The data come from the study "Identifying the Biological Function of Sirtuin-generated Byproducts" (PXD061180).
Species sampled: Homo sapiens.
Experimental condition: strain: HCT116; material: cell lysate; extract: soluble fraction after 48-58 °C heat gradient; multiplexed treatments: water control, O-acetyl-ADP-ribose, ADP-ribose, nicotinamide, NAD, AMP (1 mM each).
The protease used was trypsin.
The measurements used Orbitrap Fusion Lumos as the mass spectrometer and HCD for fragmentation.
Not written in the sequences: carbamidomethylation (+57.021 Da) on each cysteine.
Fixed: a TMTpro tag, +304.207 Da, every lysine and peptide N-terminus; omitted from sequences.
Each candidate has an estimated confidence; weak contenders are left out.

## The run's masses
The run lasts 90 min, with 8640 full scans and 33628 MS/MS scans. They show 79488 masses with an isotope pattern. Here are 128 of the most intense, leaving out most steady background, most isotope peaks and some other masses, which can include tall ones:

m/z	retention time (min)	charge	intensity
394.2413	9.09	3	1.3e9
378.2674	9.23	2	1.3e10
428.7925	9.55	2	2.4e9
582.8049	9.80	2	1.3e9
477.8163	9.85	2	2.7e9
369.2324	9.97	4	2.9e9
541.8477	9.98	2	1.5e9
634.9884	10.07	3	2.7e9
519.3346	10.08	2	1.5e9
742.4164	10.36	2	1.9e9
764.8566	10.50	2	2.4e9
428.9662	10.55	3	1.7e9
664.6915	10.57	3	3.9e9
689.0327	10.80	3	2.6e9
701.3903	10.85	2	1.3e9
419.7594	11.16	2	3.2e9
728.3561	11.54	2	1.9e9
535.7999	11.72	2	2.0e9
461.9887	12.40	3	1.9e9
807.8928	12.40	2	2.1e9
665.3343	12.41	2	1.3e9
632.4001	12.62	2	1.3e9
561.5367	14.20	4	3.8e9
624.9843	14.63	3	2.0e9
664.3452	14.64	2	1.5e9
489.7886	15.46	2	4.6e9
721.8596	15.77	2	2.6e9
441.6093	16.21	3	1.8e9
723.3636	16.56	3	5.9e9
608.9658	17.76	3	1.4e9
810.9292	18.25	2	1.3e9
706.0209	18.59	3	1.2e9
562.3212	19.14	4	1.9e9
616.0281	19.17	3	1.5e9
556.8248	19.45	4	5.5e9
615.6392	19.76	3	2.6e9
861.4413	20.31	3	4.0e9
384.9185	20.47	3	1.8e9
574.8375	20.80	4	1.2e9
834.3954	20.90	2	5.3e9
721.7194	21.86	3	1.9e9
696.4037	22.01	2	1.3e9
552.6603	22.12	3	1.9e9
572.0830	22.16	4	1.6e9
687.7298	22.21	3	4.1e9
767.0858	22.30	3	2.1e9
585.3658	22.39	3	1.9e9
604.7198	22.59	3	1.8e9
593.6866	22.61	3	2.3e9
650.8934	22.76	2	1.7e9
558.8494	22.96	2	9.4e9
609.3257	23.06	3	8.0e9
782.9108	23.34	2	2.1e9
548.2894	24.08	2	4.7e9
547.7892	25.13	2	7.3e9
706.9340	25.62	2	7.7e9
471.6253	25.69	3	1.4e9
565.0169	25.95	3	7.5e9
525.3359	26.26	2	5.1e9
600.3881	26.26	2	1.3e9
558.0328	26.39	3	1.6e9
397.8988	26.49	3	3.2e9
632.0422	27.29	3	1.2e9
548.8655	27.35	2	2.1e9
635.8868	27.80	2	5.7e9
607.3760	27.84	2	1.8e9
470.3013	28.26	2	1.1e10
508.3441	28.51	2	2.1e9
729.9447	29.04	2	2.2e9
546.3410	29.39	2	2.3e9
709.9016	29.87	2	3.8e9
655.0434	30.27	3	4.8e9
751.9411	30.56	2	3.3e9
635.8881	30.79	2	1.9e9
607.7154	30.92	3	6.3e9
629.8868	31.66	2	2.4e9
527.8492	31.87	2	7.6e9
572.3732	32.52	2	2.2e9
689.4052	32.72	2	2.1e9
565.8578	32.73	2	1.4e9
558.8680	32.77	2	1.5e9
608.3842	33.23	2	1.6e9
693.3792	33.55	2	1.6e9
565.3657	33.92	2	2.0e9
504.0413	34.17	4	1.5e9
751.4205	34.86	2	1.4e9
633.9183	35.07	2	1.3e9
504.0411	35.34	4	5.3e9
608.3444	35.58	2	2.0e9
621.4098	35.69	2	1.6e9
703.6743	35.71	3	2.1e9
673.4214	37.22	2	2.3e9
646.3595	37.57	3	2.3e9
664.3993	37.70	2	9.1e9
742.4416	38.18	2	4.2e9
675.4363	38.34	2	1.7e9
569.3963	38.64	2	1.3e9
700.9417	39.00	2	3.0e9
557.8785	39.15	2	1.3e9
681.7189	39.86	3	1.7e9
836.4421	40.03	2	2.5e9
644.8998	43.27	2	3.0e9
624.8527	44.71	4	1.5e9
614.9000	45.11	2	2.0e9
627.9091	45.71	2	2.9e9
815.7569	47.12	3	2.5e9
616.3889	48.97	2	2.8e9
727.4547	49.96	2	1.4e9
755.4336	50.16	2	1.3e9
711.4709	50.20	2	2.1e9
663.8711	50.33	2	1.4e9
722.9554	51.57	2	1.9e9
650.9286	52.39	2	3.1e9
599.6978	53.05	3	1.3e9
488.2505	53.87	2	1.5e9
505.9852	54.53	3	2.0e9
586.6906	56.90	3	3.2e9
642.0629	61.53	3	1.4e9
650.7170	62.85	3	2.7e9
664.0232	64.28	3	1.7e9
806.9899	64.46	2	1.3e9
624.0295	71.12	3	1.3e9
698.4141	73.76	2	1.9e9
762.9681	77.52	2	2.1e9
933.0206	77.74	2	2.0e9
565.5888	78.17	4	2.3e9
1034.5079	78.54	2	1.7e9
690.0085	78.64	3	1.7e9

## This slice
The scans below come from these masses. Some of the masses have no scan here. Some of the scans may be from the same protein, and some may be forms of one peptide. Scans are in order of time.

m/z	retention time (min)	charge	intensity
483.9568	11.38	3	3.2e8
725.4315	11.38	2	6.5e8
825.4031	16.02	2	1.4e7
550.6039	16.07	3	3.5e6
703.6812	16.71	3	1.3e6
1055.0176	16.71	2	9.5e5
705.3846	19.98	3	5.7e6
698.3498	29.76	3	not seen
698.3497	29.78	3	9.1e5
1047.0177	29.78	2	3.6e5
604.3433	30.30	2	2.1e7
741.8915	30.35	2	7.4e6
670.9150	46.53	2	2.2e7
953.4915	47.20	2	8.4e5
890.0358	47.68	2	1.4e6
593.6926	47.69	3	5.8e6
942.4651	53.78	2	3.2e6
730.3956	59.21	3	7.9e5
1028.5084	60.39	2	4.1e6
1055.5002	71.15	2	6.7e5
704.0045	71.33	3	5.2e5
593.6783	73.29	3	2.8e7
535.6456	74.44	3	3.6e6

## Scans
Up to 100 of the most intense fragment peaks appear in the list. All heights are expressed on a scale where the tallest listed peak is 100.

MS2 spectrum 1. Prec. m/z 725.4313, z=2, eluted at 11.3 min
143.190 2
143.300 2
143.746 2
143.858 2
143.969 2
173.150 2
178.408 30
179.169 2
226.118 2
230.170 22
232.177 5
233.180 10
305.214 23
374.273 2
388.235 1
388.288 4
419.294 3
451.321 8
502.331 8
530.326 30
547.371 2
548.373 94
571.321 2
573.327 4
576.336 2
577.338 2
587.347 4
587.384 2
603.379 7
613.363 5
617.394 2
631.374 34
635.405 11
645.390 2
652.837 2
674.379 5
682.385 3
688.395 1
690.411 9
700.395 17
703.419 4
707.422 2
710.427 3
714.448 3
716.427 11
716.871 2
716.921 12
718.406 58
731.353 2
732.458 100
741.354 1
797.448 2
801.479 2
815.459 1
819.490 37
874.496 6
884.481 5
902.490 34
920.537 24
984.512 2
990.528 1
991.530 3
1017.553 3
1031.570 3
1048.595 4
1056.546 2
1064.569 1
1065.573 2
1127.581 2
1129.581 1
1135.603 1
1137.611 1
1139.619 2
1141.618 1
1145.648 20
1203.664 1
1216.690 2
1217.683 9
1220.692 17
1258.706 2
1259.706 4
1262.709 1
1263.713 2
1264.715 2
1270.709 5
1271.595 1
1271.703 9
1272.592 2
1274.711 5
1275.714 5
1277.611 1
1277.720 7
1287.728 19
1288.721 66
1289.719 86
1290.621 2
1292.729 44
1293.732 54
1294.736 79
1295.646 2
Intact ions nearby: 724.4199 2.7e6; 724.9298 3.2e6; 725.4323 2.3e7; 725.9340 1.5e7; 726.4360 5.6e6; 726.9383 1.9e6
Peak annotations:
| m/z | ion |
|---|---|
| 305.214 | intact tag |
| 374.273 | a1+ |
| 451.321 | y1+ |
| 502.331 | a2+ |
| 530.326 | b2+ |
| 548.373 | y2+ |
| 603.379 | a3+ |
| 613.363 | b3-H2O+ |
| 617.394 | y3-H2O+ |
| 631.374 | b3+ |
| 635.405 | y3+ |
| 690.411 | a4+ |
| 700.395 | b4-H2O+ |
| 714.448 | y4-H2O+ |
| 716.427 | precursor-H2O++ |
| 716.921 | precursor-NH3++ |
| 718.406 | b4+ |
| 732.458 | y4+ |
| 797.448 | b5-H2O+ |
| 801.479 | y5-H2O+ |
| 815.459 | b5+ |
| 819.490 | y5+ |
| 874.496 | a6+ |
| 884.481 | b6-H2O+ |
| 902.490 | b6+ |
| 920.537 | y6+ |
| 1031.570 | y7-NH3+ |
| 1048.595 | y7+ |
ID: PQTSPSPK
Certainty: 99%
Alternative assignments: none close

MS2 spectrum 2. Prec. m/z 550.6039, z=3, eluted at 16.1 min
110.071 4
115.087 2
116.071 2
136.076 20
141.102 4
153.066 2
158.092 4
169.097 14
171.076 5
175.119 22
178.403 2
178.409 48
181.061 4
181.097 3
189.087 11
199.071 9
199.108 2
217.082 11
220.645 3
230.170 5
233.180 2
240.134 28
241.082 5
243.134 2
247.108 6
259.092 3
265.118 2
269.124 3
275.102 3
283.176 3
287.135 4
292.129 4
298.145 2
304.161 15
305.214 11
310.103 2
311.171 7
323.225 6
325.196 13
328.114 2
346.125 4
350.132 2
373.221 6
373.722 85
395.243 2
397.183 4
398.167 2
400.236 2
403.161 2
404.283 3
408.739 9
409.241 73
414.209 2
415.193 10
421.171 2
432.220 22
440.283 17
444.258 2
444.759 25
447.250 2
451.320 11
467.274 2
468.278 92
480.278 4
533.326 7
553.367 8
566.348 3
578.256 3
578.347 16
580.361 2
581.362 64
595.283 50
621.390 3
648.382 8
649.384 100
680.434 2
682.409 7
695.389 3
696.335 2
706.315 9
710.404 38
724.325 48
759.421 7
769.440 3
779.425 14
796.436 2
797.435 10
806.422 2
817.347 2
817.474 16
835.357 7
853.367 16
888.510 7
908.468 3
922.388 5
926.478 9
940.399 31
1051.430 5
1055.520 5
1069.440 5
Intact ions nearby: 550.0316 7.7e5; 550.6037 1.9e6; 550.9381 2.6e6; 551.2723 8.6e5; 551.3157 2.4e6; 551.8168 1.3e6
Peak annotations:
| m/z | ion |
|---|---|
| 136.076 | immonium Y |
| 158.092 | y1-NH3+ |
| 175.119 | y1+ |
| 189.087 | internal ES-CO |
| 199.071 | internal ES-H2O |
| 217.082 | internal ES |
| 241.082 | internal EE-H2O |
| 243.134 | internal LE |
| 259.092 | internal EE |
| 287.135 | y2-NH3+ |
| 292.129 | internal YQ |
| 298.145 | y4++ |
| 304.161 | y2+ |
| 305.214 | intact tag |
| 328.114 | internal ESE-H2O |
| 346.125 | internal ESE |
| 403.161 | internal EYQ-H2O |
| 414.209 | y3-H2O+ |
| 415.193 | y3-NH3+ |
| 421.171 | internal EYQ |
| 432.220 | y3+ |
| 440.283 | a1+ |
| 468.278 | b1+ |
| 553.367 | a2+ |
| 578.256 | y4-NH3+ |
| 581.362 | b2+ |
| 595.283 | y4+ |
| 682.409 | a3+ |
| 706.315 | y5-H2O+ |
| 710.404 | b3+ |
| 724.325 | y5+ |
| 769.440 | a4+ |
| 779.425 | b4-H2O+ |
| 797.435 | b4+ |
| 835.357 | y6-H2O+ |
| 853.367 | y6+ |
| 908.468 | b5-H2O+ |
| 922.388 | y7-H2O+ |
| 926.478 | b5+ |
| 940.399 | y7+ |
| 1051.430 | y8-H2O+ |
| 1055.520 | b6+ |
| 1069.440 | y8+ |
ID: YLESEEYQER
Certainty: 99%
Alternative assignments: none close

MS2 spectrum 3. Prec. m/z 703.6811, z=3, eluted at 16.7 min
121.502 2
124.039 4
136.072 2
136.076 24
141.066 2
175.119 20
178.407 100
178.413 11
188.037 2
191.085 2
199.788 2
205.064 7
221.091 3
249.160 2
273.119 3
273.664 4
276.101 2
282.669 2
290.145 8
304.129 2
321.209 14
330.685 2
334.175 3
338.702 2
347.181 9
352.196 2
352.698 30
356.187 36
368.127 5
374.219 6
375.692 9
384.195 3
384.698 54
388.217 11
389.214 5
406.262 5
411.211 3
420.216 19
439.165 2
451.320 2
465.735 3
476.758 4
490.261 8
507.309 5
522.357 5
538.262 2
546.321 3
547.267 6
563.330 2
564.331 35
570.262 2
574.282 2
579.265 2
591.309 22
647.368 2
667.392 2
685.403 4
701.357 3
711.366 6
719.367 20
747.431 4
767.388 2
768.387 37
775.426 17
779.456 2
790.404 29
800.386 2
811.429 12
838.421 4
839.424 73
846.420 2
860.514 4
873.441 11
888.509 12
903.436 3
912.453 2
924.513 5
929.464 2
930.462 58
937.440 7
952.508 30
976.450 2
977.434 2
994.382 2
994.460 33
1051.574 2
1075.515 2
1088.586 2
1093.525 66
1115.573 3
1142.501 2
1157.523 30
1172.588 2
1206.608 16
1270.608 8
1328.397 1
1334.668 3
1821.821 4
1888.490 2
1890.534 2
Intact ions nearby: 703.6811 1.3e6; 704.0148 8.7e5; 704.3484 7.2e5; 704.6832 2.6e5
Peak annotations:
| m/z | ion |
|---|---|
| 136.076 | immonium Y |
| 175.119 | y1+ |
| 205.064 | internal GM[+15.9949] |
| 221.091 | internal YG |
| 273.119 | y2-NH3+ |
| 276.101 | internal M[+15.9949]GA |
| 290.145 | y2+ |
| 334.175 | internal IYG |
| 368.127 | internal YGM[+15.9949] |
| 389.214 | y3+ |
| 406.262 | b1+ |
| 439.165 | internal YGM[+15.9949]A |
| 490.261 | y4+ |
| 507.309 | b2+ |
| 546.321 | b3-H2O+ |
| 547.267 | y10-CH4SO++ |
| 564.331 | b3+ |
| 570.262 | y10-H2O++ |
| 574.282 | y5-NH3+ |
| 579.265 | y10++ |
| 591.309 | y5+ |
| 647.368 | b4-CH4SO+ |
| 701.357 | y6-H2O+ |
| 711.366 | b4+ |
| 719.367 | y6+ |
| 768.387 | b5+ |
| 775.426 | b6-CH4SO+ |
| 790.404 | y7+ |
| 811.429 | a6+ |
| 839.424 | b6+ |
| 873.441 | y8-CH4SO+ |
| 888.509 | b7-CH4SO+ |
| 924.513 | a7+ |
| 930.462 | y9-CH4SO+ |
| 937.440 | y8+ |
| 952.508 | b7+ |
| 976.450 | y9-H2O+ |
| 977.434 | y9-NH3+ |
| 994.460 | y9+ |
| 1051.574 | b8-CH4SO+ |
| 1093.525 | y10-CH4SO+ |
| 1115.573 | b8+ |
| 1157.523 | y10+ |
| 1172.588 | b9+ |
| 1206.608 | y11-CH4SO+ |
| 1270.608 | y11+ |
| 1334.668 | y13-CH4SO+ |
ID: TTGM[+15.9949]GAIYGM[+15.9949]AQTTVDR
Certainty: 99%
Alternative assignments: none close

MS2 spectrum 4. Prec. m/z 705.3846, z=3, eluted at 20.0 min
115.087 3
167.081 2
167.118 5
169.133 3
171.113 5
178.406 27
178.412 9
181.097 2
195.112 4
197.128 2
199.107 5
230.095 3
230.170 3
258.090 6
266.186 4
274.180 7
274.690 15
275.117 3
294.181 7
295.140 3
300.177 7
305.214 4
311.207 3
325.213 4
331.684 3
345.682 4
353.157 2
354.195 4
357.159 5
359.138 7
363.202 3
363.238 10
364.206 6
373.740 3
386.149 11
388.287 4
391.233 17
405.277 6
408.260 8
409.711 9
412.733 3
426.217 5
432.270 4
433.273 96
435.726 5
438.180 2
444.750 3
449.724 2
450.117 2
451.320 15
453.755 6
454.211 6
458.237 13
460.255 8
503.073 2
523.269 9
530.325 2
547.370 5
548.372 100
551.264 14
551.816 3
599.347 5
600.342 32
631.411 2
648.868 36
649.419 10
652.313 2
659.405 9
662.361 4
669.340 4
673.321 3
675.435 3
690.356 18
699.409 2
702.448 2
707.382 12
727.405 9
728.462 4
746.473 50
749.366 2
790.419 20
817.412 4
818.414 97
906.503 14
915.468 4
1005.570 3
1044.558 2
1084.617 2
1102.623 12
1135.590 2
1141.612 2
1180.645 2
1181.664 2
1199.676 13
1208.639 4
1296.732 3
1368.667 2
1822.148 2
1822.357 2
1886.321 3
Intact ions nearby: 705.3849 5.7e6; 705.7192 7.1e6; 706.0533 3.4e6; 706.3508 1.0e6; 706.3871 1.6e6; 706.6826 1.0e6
Peak annotations:
| m/z | ion |
|---|---|
| 167.118 | internal PP-CO |
| 169.133 | internal PV-CO |
| 171.113 | internal PT-CO |
| 181.097 | internal PT-H2O |
| 195.112 | internal PP |
| 197.128 | internal PV |
| 199.107 | internal PT |
| 230.095 | internal PC-CO |
| 258.090 | internal PC |
| 274.690 | y2++ |
| 294.181 | internal PPV |
| 305.214 | intact tag |
| 325.213 | y3++ |
| 357.159 | internal PVC |
| 359.138 | internal CPT |
| 373.740 | y4++ |
| 386.149 | internal PCQ |
| 391.233 | internal PPPV |
| 405.277 | a1+ |
| 433.273 | b1+ |
| 444.750 | y5-H2O++ |
| 451.320 | y1+ |
| 453.755 | y5++ |
| 454.211 | internal PPVC |
| 530.325 | b2+ |
| 548.372 | y2+ |
| 551.264 | internal PPPVC |
| 551.816 | y7++ |
| 600.342 | y8++ |
| 631.411 | y3-H2O+ |
| 648.868 | y9++ |
| 649.419 | y3+ |
| 652.313 | internal PPVCPT |
| 662.361 | a3+ |
| 690.356 | b3+ |
| 728.462 | y4-H2O+ |
| 746.473 | y4+ |
| 790.419 | a4+ |
| 818.414 | b4+ |
| 906.503 | y5+ |
| 915.468 | b5+ |
| 1005.570 | y6+ |
| 1084.617 | y7-H2O+ |
| 1102.623 | y7+ |
| 1180.645 | a8+ |
| 1181.664 | y8-H2O+ |
| 1199.676 | y8+ |
| 1208.639 | b8+ |
| 1296.732 | y9+ |
| 1368.667 | b9+ |
ID: QPCQPPPVCPTPK
Certainty: 99%
Alternative assignments: none close

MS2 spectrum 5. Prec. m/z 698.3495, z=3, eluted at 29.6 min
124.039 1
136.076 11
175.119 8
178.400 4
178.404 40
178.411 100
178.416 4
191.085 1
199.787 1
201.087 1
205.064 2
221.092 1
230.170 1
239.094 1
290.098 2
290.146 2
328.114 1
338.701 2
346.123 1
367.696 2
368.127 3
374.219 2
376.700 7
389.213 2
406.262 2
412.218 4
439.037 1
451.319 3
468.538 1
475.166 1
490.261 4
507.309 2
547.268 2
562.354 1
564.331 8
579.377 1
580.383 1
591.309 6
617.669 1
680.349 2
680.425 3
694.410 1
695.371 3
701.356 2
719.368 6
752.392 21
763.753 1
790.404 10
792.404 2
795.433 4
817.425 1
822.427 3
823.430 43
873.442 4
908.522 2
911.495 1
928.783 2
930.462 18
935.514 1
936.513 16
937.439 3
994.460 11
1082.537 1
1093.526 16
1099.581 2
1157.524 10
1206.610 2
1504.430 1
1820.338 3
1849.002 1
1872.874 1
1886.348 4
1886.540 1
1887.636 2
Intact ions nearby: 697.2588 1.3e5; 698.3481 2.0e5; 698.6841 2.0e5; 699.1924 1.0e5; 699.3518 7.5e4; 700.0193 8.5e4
Relative to scan 3, this peptide measures about 15.99 Da lighter. Shared peaks include scan 3's y3+, y4+, y5+, y6+, y7+, y8+, y9+ and y10+. Moved by the same mass: scan 3's b4+ to 695.371, b5+ to 752.392, b6+ to 823.430, b7+ to 936.513, b8+ to 1099.581.
Peak annotations:
| m/z | ion |
|---|---|
| 136.076 | immonium Y |
| 175.119 | y1+ |
| 290.146 | y2+ |
| 368.127 | internal YGM[+15.9949] |
| 389.213 | y3+ |
| 406.262 | b1+ |
| 490.261 | y4+ |
| 507.309 | b2+ |
| 564.331 | b3+ |
| 591.309 | y5+ |
| 695.371 | b4+ |
| 701.356 | y6-H2O+ |
| 719.368 | y6+ |
| 752.392 | b5+ |
| 790.404 | y7+ |
| 795.433 | a6+ |
| 823.430 | b6+ |
| 873.442 | y8-CH4SO+ |
| 908.522 | a7+ |
| 930.462 | y9-CH4SO+ |
| 936.513 | b7+ |
| 937.439 | y8+ |
| 994.460 | y9+ |
| 1093.526 | y10-CH4SO+ |
| 1099.581 | b8+ |
| 1157.524 | y10+ |
| 1206.610 | y11-CH4SO+ |
ID: TTGMGAIYGM[+15.9949]AQTTVDR
Certainty: 99%
Alternative assignments: none close

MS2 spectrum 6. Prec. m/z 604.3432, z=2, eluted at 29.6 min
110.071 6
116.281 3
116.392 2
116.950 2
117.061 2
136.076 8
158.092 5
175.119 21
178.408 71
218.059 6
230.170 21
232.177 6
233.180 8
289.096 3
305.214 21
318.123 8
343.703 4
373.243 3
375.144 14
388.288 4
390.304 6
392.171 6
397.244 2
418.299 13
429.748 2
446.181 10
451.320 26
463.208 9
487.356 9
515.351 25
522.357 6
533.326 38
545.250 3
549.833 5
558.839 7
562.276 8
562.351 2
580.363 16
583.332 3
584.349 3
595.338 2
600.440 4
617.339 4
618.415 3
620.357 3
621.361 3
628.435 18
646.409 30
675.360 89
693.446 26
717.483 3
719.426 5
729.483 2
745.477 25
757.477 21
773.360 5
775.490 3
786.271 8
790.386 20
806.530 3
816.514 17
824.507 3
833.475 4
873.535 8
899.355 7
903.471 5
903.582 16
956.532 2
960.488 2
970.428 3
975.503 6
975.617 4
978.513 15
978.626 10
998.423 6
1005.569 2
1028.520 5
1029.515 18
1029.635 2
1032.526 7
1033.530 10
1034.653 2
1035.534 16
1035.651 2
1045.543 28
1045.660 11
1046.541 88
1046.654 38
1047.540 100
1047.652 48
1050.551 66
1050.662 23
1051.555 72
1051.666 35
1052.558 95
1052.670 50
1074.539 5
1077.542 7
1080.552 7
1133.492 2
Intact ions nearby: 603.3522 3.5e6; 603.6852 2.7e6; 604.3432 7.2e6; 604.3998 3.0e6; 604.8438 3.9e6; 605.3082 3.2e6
Peak annotations:
| m/z | ion |
|---|---|
| 158.092 | y1-NH3+ |
| 175.119 | y1+ |
| 289.096 | internal AGC |
| 305.214 | intact tag |
| 318.123 | y2-NH3+ |
| 375.144 | y3-NH3+ |
| 390.304 | a1+ |
| 392.171 | y3+ |
| 418.299 | b1+ |
| 446.181 | y4-NH3+ |
| 463.208 | y4+ |
| 533.326 | b2+ |
| 545.250 | y5-NH3+ |
| 562.276 | y5+ |
| 595.338 | precursor-H2O++ |
| 618.415 | a3+ |
| 646.409 | b3+ |
| 675.360 | y6+ |
| 717.483 | a4+ |
| 745.477 | b4+ |
| 773.360 | y7-NH3+ |
| 790.386 | y7+ |
| 816.514 | b5+ |
| 873.535 | b6+ |
ID: LDIVAGCR
Certainty: 99%
Alternative assignments: none close

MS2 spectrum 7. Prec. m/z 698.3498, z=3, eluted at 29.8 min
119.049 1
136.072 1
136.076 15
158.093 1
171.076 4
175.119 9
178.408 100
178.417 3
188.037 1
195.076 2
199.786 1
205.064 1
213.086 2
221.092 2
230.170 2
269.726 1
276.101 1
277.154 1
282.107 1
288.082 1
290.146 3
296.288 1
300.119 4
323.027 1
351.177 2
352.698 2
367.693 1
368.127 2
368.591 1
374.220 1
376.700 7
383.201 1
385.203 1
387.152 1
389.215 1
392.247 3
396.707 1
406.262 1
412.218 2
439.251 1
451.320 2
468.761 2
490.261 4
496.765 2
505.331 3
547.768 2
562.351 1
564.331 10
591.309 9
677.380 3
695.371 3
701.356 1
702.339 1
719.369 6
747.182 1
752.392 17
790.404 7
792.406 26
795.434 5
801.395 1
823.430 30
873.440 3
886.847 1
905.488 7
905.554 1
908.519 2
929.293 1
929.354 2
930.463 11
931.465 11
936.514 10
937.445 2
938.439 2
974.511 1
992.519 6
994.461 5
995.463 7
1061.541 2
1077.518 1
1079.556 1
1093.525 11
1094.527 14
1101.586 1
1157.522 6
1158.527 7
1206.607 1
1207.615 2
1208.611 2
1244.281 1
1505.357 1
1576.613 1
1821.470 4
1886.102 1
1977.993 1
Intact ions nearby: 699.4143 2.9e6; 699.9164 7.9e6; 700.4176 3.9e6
The same precursor as scan 5 and at about the same time. Shared peaks include scan 5's y3+, y4+, y5+, y6+, y7+, y8+, y9+ and y10+.
Peak annotations:
| m/z | ion |
|---|---|
| 136.076 | immonium Y |
| 158.093 | y1-NH3+ |
| 175.119 | y1+ |
| 276.101 | internal GM[+15.9949]A |
| 290.146 | y2+ |
| 368.127 | internal YGM[+15.9949] |
| 389.215 | y3+ |
| 406.262 | b1+ |
| 490.261 | y4+ |
| 564.331 | b3+ |
| 591.309 | y5+ |
| 695.371 | b4+ |
| 701.356 | y6-H2O+ |
| 702.339 | y6-NH3+ |
| 719.369 | y6+ |
| 752.392 | b5+ |
| 790.404 | y7+ |
| 795.434 | a6+ |
| 823.430 | b6+ |
| 873.440 | y8-CH4SO+ |
| 908.519 | a7+ |
| 930.463 | y9-CH4SO+ |
| 931.465 | y9-CH4SO+ M+1 |
| 936.514 | b7+ |
| 937.445 | y8+ |
| 994.461 | y9+ |
| 1093.525 | y10-CH4SO+ |
| 1094.527 | y10-CH4SO+ M+1 |
| 1157.522 | y10+ |
| 1158.527 | y10+ M+1 |
| 1206.607 | y11-CH4SO+ |
| 1207.615 | y11-CH4SO+ M+1 |
| 1208.611 | y11-CH4SO+ M+2 |
ID: TTGMGAIYGM[+15.9949]AQTTVDR
Certainty: 99%
Alternative assignments: none close

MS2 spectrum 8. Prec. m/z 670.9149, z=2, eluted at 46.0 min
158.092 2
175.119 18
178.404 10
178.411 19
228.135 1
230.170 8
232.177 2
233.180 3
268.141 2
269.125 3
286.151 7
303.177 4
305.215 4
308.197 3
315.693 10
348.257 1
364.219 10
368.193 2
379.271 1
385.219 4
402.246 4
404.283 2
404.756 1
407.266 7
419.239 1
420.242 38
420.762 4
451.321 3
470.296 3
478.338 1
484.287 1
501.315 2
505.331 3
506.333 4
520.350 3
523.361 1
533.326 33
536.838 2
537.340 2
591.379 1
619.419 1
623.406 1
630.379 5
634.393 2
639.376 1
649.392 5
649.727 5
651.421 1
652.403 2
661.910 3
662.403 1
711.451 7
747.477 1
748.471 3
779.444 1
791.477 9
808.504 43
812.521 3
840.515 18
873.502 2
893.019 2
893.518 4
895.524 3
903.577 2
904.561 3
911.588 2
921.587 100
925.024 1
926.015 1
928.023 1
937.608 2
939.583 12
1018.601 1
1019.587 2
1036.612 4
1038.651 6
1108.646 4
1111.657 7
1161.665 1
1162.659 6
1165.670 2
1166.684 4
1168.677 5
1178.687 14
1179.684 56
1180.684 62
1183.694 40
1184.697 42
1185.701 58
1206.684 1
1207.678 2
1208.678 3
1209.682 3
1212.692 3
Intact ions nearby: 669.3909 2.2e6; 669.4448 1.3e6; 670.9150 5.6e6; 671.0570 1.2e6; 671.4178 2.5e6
Peak annotations:
| m/z | ion |
|---|---|
| 158.092 | y1-NH3+ |
| 175.119 | y1+ |
| 228.135 | internal VQ |
| 286.151 | y2-NH3+ |
| 303.177 | y2+ |
| 305.215 | intact tag |
| 308.197 | internal LPP |
| 385.219 | y3-NH3+ |
| 402.246 | y3+ |
| 404.756 | y7++ |
| 407.266 | internal PPLV |
| 420.242 | b1+ |
| 484.287 | y4-NH3+ |
| 501.315 | y4+ |
| 505.331 | a2+ |
| 506.333 | internal PPLVV |
| 533.326 | b2+ |
| 537.340 | internal PLVVQ |
| 630.379 | b3+ |
| 634.393 | internal PPLVVQ |
| 661.910 | precursor-H2O++ |
| 662.403 | precursor-NH3++ |
| 711.451 | y6+ |
| 791.477 | y7-NH3+ |
| 808.504 | y7+ |
| 812.521 | a5+ |
| 840.515 | b5+ |
| 904.561 | y8-NH3+ |
| 911.588 | a6+ |
| 921.587 | y8+ |
| 939.583 | b6+ |
| 1038.651 | b7+ |
ID: DLPPLVVQR
Certainty: 99%
Alternative assignments: none close

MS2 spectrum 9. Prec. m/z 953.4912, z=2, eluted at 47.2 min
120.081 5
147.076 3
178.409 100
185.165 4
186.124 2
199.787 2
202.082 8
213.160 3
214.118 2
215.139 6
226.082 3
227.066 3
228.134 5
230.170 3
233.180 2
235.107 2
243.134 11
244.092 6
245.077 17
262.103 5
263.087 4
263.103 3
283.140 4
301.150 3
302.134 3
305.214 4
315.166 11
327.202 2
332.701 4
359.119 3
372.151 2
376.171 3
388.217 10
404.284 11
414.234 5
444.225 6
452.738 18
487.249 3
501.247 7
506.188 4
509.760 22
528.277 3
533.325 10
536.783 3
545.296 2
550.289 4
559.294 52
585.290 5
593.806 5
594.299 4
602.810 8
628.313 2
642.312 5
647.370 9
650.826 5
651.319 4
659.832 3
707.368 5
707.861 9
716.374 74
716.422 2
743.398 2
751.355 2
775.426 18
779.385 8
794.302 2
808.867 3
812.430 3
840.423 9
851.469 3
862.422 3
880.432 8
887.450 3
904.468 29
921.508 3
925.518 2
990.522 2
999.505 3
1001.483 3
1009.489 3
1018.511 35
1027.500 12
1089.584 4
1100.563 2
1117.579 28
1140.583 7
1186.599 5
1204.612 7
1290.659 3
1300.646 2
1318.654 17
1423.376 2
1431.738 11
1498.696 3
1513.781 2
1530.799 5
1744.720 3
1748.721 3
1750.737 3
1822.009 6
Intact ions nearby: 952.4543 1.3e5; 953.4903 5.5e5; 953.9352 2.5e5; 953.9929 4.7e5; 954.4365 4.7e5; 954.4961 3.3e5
Peak annotations:
| m/z | ion |
|---|---|
| 245.077 | y2-H2O+ |
| 263.087 | y2+ |
| 283.140 | internal NVS-H2O |
| 301.150 | internal NVS |
| 305.214 | intact tag |
| 315.166 | internal SNL |
| 327.202 | internal NLV |
| 372.151 | internal ENQ |
| 376.171 | y3+ |
| 404.284 | b1+ |
| 414.234 | internal VSNL |
| 533.325 | b2+ |
| 647.370 | b3+ |
| 775.426 | b4+ |
| 887.450 | b5-NH3+ |
| 904.468 | b5+ |
| 990.522 | a6+ |
| 1001.483 | b6-NH3+ |
| 1018.511 | b6+ |
| 1089.584 | a7+ |
| 1100.563 | b7-NH3+ |
| 1117.579 | b7+ |
| 1186.599 | b8-H2O+ |
| 1204.612 | b8+ |
| 1290.659 | a9+ |
| 1300.646 | b9-H2O+ |
| 1318.654 | b9+ |
| 1431.738 | b10+ |
| 1513.781 | b11-NH3+ |
| 1530.799 | b11+ |
ID: VENQENVSNLVIED
Certainty: 99%
Alternative assignments: none close

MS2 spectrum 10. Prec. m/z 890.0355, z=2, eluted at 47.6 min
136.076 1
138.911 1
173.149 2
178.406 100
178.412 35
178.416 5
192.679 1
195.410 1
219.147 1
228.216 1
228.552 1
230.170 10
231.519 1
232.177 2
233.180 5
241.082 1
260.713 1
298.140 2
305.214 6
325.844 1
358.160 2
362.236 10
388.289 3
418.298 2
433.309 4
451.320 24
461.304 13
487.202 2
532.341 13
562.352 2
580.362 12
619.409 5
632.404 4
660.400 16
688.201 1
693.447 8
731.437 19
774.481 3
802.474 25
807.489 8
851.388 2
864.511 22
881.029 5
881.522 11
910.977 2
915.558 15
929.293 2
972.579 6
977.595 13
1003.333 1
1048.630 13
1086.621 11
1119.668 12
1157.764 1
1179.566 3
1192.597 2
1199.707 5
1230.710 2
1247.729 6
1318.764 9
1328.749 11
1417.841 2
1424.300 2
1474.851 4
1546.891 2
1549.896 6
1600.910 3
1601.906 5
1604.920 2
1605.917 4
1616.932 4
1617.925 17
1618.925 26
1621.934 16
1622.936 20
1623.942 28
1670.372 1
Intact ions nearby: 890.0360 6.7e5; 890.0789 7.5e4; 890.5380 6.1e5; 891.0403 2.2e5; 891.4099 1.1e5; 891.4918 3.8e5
Peak annotations:
| m/z | ion |
|---|---|
| 305.214 | intact tag |
| 362.236 | b1+ |
| 433.309 | a2+ |
| 451.320 | y1+ |
| 461.304 | b2+ |
| 532.341 | b3+ |
| 562.352 | y2-H2O+ |
| 580.362 | y2+ |
| 632.404 | a4+ |
| 660.400 | b4+ |
| 693.447 | y3+ |
| 731.437 | b5+ |
| 774.481 | a6+ |
| 802.474 | b6+ |
| 807.489 | y4+ |
| 864.511 | y5+ |
| 881.029 | precursor-H2O++ |
| 881.522 | precursor-NH3++ |
| 915.558 | b7+ |
| 972.579 | b8+ |
| 977.595 | y6+ |
| 1048.630 | y7+ |
| 1086.621 | b9+ |
| 1119.668 | y8+ |
| 1199.707 | b10+ |
| 1230.710 | y9-NH3+ |
| 1247.729 | y9+ |
| 1318.764 | y10+ |
| 1328.749 | b11+ |
| 1417.841 | y11+ |
ID: GVAQAALGNLEK
Certainty: 99%
Alternative assignments: none close

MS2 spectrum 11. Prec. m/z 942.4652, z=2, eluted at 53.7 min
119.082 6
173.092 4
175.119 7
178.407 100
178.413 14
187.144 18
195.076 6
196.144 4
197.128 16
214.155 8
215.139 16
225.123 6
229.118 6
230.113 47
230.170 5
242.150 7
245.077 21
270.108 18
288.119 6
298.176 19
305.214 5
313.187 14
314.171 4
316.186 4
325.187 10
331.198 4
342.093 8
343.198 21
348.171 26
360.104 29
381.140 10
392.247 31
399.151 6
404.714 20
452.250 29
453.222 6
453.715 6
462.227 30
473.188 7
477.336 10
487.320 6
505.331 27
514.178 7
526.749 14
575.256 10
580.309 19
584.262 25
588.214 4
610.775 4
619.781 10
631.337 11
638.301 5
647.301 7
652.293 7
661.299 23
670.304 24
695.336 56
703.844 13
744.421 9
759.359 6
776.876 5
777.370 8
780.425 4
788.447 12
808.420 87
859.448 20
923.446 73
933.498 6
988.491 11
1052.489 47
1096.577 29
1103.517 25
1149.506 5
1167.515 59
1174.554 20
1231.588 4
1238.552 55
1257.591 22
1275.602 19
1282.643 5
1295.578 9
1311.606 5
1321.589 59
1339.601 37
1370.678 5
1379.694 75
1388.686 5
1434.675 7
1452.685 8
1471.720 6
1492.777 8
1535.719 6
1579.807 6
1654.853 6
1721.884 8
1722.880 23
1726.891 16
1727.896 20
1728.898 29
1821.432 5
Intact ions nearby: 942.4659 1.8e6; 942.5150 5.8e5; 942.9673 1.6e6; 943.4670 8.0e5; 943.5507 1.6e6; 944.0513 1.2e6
Peak annotations:
| m/z | ion |
|---|---|
| 270.108 | internal DAT-H2O |
| 288.119 | internal DAT |
| 298.176 | internal TLT-H2O |
| 305.214 | intact tag |
| 313.187 | y3-H2O+ |
| 314.171 | y3-NH3+ |
| 316.186 | internal TLT |
| 325.187 | internal LTQ-H2O |
| 331.198 | y3+ |
| 342.093 | internal DED-H2O |
| 343.198 | internal LTQ |
| 360.104 | internal DED |
| 452.250 | b1+ |
| 473.188 | internal DLDE |
| 580.309 | b2+ |
| 631.337 | b3-CH4SO+ |
| 695.336 | b3+ |
| 744.421 | b4-CH4SO+ |
| 780.425 | a4+ |
| 808.420 | b4+ |
| 859.448 | b5-CH4SO+ |
| 923.446 | b5+ |
| 988.491 | b6-CH4SO+ |
| 1052.489 | b6+ |
| 1103.517 | b7-CH4SO+ |
| 1149.506 | b7-H2O+ |
| 1167.515 | b7+ |
| 1174.554 | b8-CH4SO+ |
| 1238.552 | b8+ |
| 1275.602 | b9-CH4SO+ |
| 1311.606 | a9+ |
| 1321.589 | b9-H2O+ |
| 1339.601 | b9+ |
| 1388.686 | b10-CH4SO+ |
| 1434.675 | b10-H2O+ |
| 1452.685 | b10+ |
| 1535.719 | b11-H2O+ |
ID: M[+15.9949]QDLDEDATLTQLA
Certainty: 99%
Alternative assignments: none close

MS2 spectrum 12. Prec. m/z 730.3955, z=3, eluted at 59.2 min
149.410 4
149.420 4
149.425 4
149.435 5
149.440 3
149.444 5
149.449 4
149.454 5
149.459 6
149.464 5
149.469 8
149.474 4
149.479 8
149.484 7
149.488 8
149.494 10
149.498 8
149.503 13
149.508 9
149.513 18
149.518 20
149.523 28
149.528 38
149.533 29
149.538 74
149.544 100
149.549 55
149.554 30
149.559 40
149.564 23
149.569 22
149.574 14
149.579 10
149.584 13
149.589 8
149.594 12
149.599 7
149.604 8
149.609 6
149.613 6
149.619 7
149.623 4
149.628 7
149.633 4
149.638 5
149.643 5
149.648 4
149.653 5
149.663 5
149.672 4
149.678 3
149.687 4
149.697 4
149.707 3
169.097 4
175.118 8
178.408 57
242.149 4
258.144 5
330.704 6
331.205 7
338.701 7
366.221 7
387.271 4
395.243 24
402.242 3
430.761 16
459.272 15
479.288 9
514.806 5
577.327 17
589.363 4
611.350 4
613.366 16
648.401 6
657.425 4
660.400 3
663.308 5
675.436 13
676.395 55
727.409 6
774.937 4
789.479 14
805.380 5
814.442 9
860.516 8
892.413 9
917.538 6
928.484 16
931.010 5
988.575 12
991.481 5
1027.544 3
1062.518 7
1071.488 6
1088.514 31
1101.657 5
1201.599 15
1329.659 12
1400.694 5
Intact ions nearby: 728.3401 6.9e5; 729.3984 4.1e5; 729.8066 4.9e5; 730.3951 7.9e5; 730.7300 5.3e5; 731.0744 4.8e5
Peak annotations:
| m/z | ion |
|---|---|
| 175.118 | y1+ |
| 387.271 | y3+ |
| 577.327 | b4+ |
| 613.366 | y5+ |
| 648.401 | a5+ |
| 676.395 | b5+ |
| 727.409 | y6+ |
| 789.479 | b6+ |
| 814.442 | y7+ |
| 860.516 | b7+ |
| 917.538 | b8+ |
| 928.484 | y8+ |
| 988.575 | b9+ |
| 1071.488 | y9-NH3+ |
| 1088.514 | y9+ |
| 1101.657 | b10+ |
| 1201.599 | y10+ |
| 1329.659 | y12+ |
| 1400.694 | y13+ |
ID: SAGGVLAGALCNSNPELVR
Certainty: 99%
Alternative assignments: none close

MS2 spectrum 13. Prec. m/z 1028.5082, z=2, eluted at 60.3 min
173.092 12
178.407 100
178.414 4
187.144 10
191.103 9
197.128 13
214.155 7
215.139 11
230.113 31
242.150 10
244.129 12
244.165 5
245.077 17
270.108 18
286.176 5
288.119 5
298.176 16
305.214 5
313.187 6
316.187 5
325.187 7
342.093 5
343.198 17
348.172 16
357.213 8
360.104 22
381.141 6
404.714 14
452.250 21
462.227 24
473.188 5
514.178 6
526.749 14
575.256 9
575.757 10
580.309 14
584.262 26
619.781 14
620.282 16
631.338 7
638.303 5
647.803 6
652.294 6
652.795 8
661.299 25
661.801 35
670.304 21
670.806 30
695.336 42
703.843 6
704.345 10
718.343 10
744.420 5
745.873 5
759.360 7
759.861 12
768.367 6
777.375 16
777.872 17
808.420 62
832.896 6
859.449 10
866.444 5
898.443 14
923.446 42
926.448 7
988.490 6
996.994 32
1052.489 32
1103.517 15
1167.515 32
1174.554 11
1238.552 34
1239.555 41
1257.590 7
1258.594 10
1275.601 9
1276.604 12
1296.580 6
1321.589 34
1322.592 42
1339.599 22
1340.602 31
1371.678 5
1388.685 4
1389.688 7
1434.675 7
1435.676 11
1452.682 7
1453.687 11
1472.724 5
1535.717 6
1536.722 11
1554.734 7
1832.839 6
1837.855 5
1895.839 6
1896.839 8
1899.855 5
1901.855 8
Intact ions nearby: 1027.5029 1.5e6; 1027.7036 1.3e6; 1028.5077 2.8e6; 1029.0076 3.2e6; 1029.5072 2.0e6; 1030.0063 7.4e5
Against scan 11, this peptide measures about 172.09 Da heavier. Shared peaks include that scan's b3+, b4+, b5+, b6+, b7+, b8+, b9+ and b10+.
Peak annotations:
| m/z | ion |
|---|---|
| 173.092 | y2-H2O+ |
| 191.103 | y2+ |
| 244.129 | y3-H2O+ |
| 270.108 | internal DAT-H2O |
| 286.176 | internal ATL |
| 288.119 | internal DAT |
| 298.176 | internal TLT-H2O |
| 305.214 | intact tag |
| 313.187 | internal QLA |
| 316.187 | internal TLT |
| 325.187 | internal LTQ-H2O |
| 342.093 | internal DED-H2O |
| 343.198 | internal LTQ |
| 357.213 | y4-H2O+ |
| 360.104 | internal DED |
| 452.250 | b1+ |
| 473.188 | internal DLDE |
| 580.309 | b2+ |
| 631.338 | b3-CH4SO+ |
| 695.336 | b3+ |
| 744.420 | b4-CH4SO+ |
| 808.420 | b4+ |
| 859.449 | b5-CH4SO+ |
| 923.446 | b5+ |
| 988.490 | b6-CH4SO+ |
| 1052.489 | b6+ |
| 1103.517 | b7-CH4SO+ |
| 1167.515 | b7+ |
| 1174.554 | b8-CH4SO+ |
| 1238.552 | b8+ |
| 1239.555 | b8+ M+1 |
| 1275.601 | b9-CH4SO+ |
| 1276.604 | b9-CH4SO+ M+1 |
| 1321.589 | b9-H2O+ |
| 1322.592 | b9-H2O+ M+1 |
| 1339.599 | b9+ |
| 1340.602 | b9+ M+1 |
| 1388.685 | b10-CH4SO+ |
| 1389.688 | b10-CH4SO+ M+1 |
| 1434.675 | b10-H2O+ |
| 1435.676 | b10-H2O+ M+1 |
| 1452.682 | b10+ |
| 1453.687 | b10+ M+1 |
| 1535.717 | b11-H2O+ |
| 1536.722 | b11-H2O+ M+1 |
ID: M[+15.9949]QDLDEDATLTQLATA
Certainty: 99%
Alternative assignments: none close

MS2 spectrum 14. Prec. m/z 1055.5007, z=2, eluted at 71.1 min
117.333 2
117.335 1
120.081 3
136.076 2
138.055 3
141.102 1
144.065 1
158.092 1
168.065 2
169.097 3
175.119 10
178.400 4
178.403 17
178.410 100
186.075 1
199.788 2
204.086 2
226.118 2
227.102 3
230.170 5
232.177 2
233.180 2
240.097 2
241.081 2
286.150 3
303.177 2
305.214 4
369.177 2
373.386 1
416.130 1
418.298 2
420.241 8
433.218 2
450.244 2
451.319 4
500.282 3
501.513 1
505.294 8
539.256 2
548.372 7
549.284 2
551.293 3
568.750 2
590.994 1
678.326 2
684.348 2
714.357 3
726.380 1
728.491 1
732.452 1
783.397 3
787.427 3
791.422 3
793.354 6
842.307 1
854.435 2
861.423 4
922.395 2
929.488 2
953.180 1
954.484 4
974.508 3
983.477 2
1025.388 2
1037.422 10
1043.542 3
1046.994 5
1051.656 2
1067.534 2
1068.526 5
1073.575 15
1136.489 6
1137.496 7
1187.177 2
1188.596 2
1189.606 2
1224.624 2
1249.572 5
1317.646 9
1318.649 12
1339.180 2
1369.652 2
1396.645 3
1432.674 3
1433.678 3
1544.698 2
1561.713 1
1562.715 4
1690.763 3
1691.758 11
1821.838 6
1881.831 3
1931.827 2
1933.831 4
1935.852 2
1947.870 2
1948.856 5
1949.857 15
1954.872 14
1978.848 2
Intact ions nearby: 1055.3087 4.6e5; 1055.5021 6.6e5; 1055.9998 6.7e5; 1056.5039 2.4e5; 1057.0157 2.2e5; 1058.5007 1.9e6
Peak annotations:
| m/z | ion |
|---|---|
| 120.081 | immonium F |
| 136.076 | immonium Y |
| 158.092 | y1-NH3+ |
| 175.119 | y1+ |
| 286.150 | y2-NH3+ |
| 303.177 | y2+ |
| 305.214 | intact tag |
| 420.241 | b1+ |
| 433.218 | y3-NH3+ |
| 450.244 | y3+ |
| 549.284 | b2+ |
| 551.293 | y4+ |
| 678.326 | b3+ |
| 714.357 | y5+ |
| 793.354 | b4+ |
| 861.423 | y6+ |
| 922.395 | b5+ |
| 974.508 | y7+ |
| 1037.422 | b6+ |
| 1046.994 | precursor-NH3++ |
| 1073.575 | y8+ |
| 1136.489 | b7+ |
| 1137.496 | b7+ M+1 |
| 1188.596 | y9+ |
| 1189.606 | y9+ M+1 |
| 1249.572 | b8+ |
| 1317.646 | y10+ |
| 1318.649 | y10+ M+1 |
| 1396.645 | b9+ |
| 1432.674 | y11+ |
| 1433.678 | y11+ M+1 |
| 1544.698 | y12-NH3+ |
| 1561.713 | y12+ |
| 1690.763 | y13+ |
ID: DEEDEDVLFYTFQR
Certainty: 99%
Alternative assignments: none close

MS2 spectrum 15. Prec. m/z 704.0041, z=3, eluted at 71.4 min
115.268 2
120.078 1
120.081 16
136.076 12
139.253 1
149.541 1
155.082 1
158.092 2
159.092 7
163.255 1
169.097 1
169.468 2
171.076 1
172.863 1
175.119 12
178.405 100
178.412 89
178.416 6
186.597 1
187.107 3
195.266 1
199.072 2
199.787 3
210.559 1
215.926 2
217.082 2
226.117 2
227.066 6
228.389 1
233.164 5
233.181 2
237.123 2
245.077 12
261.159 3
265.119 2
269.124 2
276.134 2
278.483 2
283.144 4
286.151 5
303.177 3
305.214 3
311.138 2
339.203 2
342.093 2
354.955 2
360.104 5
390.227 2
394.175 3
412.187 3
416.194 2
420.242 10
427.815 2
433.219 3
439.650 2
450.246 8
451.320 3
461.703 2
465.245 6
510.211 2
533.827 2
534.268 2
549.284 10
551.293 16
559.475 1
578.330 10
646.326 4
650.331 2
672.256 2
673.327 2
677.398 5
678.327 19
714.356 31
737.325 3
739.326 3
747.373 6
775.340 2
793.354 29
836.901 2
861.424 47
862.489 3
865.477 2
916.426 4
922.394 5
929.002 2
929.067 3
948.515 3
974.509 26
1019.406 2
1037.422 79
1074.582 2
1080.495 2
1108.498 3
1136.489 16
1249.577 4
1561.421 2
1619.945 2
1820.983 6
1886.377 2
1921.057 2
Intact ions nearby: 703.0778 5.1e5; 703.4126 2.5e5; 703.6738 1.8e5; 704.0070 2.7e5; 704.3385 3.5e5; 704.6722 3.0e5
Same neutral mass as scan 14, in a different charge state and at about the same time. Shared peaks include that scan's b8+, y1+, y2+, y3+, y4+, y5+, y6+ and y7+.
Peak annotations:
| m/z | ion |
|---|---|
| 120.081 | immonium F |
| 136.076 | immonium Y |
| 158.092 | y1-NH3+ |
| 175.119 | y1+ |
| 217.082 | internal ED-CO |
| 227.066 | internal ED-H2O |
| 233.164 | internal LF-CO |
| 237.123 | internal YT-CO |
| 245.077 | internal ED |
| 261.159 | internal LF |
| 265.119 | internal YT |
| 276.134 | internal FQ |
| 283.144 | internal FY-CO |
| 286.151 | y2-NH3+ |
| 303.177 | y2+ |
| 305.214 | intact tag |
| 311.138 | internal FY |
| 342.093 | internal DED-H2O |
| 360.104 | internal DED |
| 394.175 | internal FYT-H2O |
| 412.187 | internal FYT |
| 420.242 | b1+ |
| 433.219 | y3-NH3+ |
| 450.246 | y3+ |
| 534.268 | y4-NH3+ |
| 549.284 | b2+ |
| 551.293 | y4+ |
| 650.331 | a3+ |
| 678.327 | b3+ |
| 714.356 | y5+ |
| 775.340 | b4-H2O+ |
| 793.354 | b4+ |
| 861.424 | y6+ |
| 922.394 | b5+ |
| 974.509 | y7+ |
| 1019.406 | b6-H2O+ |
| 1037.422 | b6+ |
| 1108.498 | a7+ |
| 1136.489 | b7+ |
| 1249.577 | b8+ |
ID: DEEDEDVLFYTFQR
Certainty: 99%
Alternative assignments: none close

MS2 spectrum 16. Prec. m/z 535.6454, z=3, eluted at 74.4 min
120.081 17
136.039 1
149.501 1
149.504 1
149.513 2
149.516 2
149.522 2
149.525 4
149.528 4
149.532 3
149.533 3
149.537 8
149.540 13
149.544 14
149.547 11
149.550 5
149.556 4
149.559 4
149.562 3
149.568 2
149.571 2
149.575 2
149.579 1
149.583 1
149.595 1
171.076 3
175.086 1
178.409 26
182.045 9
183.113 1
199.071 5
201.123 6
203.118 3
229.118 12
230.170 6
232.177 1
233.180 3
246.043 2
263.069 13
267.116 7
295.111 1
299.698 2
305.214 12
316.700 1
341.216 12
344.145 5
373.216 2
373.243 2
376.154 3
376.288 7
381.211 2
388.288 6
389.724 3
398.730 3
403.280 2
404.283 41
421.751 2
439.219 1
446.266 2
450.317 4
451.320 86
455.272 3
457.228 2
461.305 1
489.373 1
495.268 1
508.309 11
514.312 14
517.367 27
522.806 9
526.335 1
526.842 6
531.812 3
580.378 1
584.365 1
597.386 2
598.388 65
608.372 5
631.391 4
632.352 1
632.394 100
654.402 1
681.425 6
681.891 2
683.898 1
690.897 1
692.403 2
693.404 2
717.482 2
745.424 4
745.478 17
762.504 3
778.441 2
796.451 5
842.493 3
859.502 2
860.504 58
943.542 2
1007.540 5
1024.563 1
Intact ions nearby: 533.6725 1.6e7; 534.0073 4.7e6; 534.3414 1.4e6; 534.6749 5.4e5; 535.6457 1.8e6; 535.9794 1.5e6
Peak annotations:
| m/z | ion |
|---|---|
| 120.081 | immonium F |
| 201.123 | internal ID-CO |
| 229.118 | internal ID |
| 263.069 | internal DM[+15.9949] |
| 267.116 | internal M[+15.9949]F-CO |
| 295.111 | internal M[+15.9949]F |
| 299.698 | y2++ |
| 305.214 | intact tag |
| 341.216 | y3-CH4SO++ |
| 344.145 | internal DLD |
| 373.216 | y3++ |
| 376.154 | internal LDM[+15.9949] |
| 376.288 | a1+ |
| 404.283 | b1+ |
| 451.320 | y1+ |
| 457.228 | internal IDLD |
| 489.373 | a2+ |
| 514.312 | precursor-CH4SO+++ |
| 517.367 | b2+ |
| 580.378 | y2-H2O+ |
| 598.388 | y2+ |
| 632.394 | b3+ |
| 681.425 | y3-CH4SO+ |
| 717.482 | a4+ |
| 745.424 | y3+ |
| 745.478 | b4+ |
| 796.451 | y4-CH4SO+ |
| 842.493 | b5-H2O+ |
| 860.504 | b5+ |
| 943.542 | b6-CH4SO+ |
| 1007.540 | b6+ |
| 1024.563 | y6-CH4SO+ |
ID: VIDLDM[+15.9949]FK
Certainty: 99%
Alternative assignments: none close

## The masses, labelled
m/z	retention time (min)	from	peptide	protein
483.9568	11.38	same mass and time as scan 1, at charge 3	PQTSPSPK	CAP1
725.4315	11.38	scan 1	PQTSPSPK	CAP1
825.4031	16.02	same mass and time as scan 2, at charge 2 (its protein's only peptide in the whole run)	YLESEEYQER	MRPS18B (rests on one peptide)
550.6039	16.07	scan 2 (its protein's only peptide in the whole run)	YLESEEYQER	MRPS18B (rests on one peptide)
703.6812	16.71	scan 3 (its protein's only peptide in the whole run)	TTGM[+15.9949]GAIYGM[+15.9949]AQTTVDR	SGPL1 (rests on one peptide)
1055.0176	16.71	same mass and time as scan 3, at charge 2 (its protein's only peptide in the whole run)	TTGM[+15.9949]GAIYGM[+15.9949]AQTTVDR	SGPL1 (rests on one peptide)
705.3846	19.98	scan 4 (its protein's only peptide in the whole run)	QPCQPPPVCPTPK	SPRR2G (or a close relative) (rests on one peptide)
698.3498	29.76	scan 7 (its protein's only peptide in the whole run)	TTGMGAIYGM[+15.9949]AQTTVDR	SGPL1 (rests on one peptide)
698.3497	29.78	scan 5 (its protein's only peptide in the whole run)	TTGMGAIYGM[+15.9949]AQTTVDR	SGPL1 (rests on one peptide)
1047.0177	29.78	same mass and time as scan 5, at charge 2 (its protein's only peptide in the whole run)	TTGMGAIYGM[+15.9949]AQTTVDR	SGPL1 (rests on one peptide)
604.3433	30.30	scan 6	LDIVAGCR	BLOC1S3
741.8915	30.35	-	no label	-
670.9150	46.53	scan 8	DLPPLVVQR	BLOC1S3
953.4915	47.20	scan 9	VENQENVSNLVIED	CAP1
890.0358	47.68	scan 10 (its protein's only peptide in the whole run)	GVAQAALGNLEK	FKBPL (rests on one peptide)
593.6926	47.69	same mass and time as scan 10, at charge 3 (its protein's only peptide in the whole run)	GVAQAALGNLEK	FKBPL (rests on one peptide)
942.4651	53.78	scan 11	M[+15.9949]QDLDEDATLTQLA	COPE
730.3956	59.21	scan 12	SAGGVLAGALCNSNPELVR	PREPL
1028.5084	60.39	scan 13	M[+15.9949]QDLDEDATLTQLATA	COPE
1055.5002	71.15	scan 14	DEEDEDVLFYTFQR	PREPL
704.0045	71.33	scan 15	DEEDEDVLFYTFQR	PREPL
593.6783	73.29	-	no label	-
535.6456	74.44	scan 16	VIDLDM[+15.9949]FK	PREPL

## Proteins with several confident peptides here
- Scans 1 and 9: 2 peptides of Adenylyl cyclase-associated protein 1 (CAP1, Q01518). These scans cover residues 305-312 and 331-344 of its 475 residues.
- Scans 6 and 8: 2 peptides of Biogenesis of lysosome-related organelles complex 1 subunit 3 (BLOC1S3, Q6QNY0). These scans cover residues 79-87 and 174-181 of its 202 residues.
- Scans 11 and 13: 2 peptides of Coatomer subunit epsilon (COPE, O14579). These scans cover residues 172-187 of its 308 residues.
- Scans 12, 14, 15 and 16: 3 peptides of Prolyl endopeptidase-like (PREPL, Q4J6C6). These scans cover residues 210-223, 349-356 and 559-577 of its 727 residues.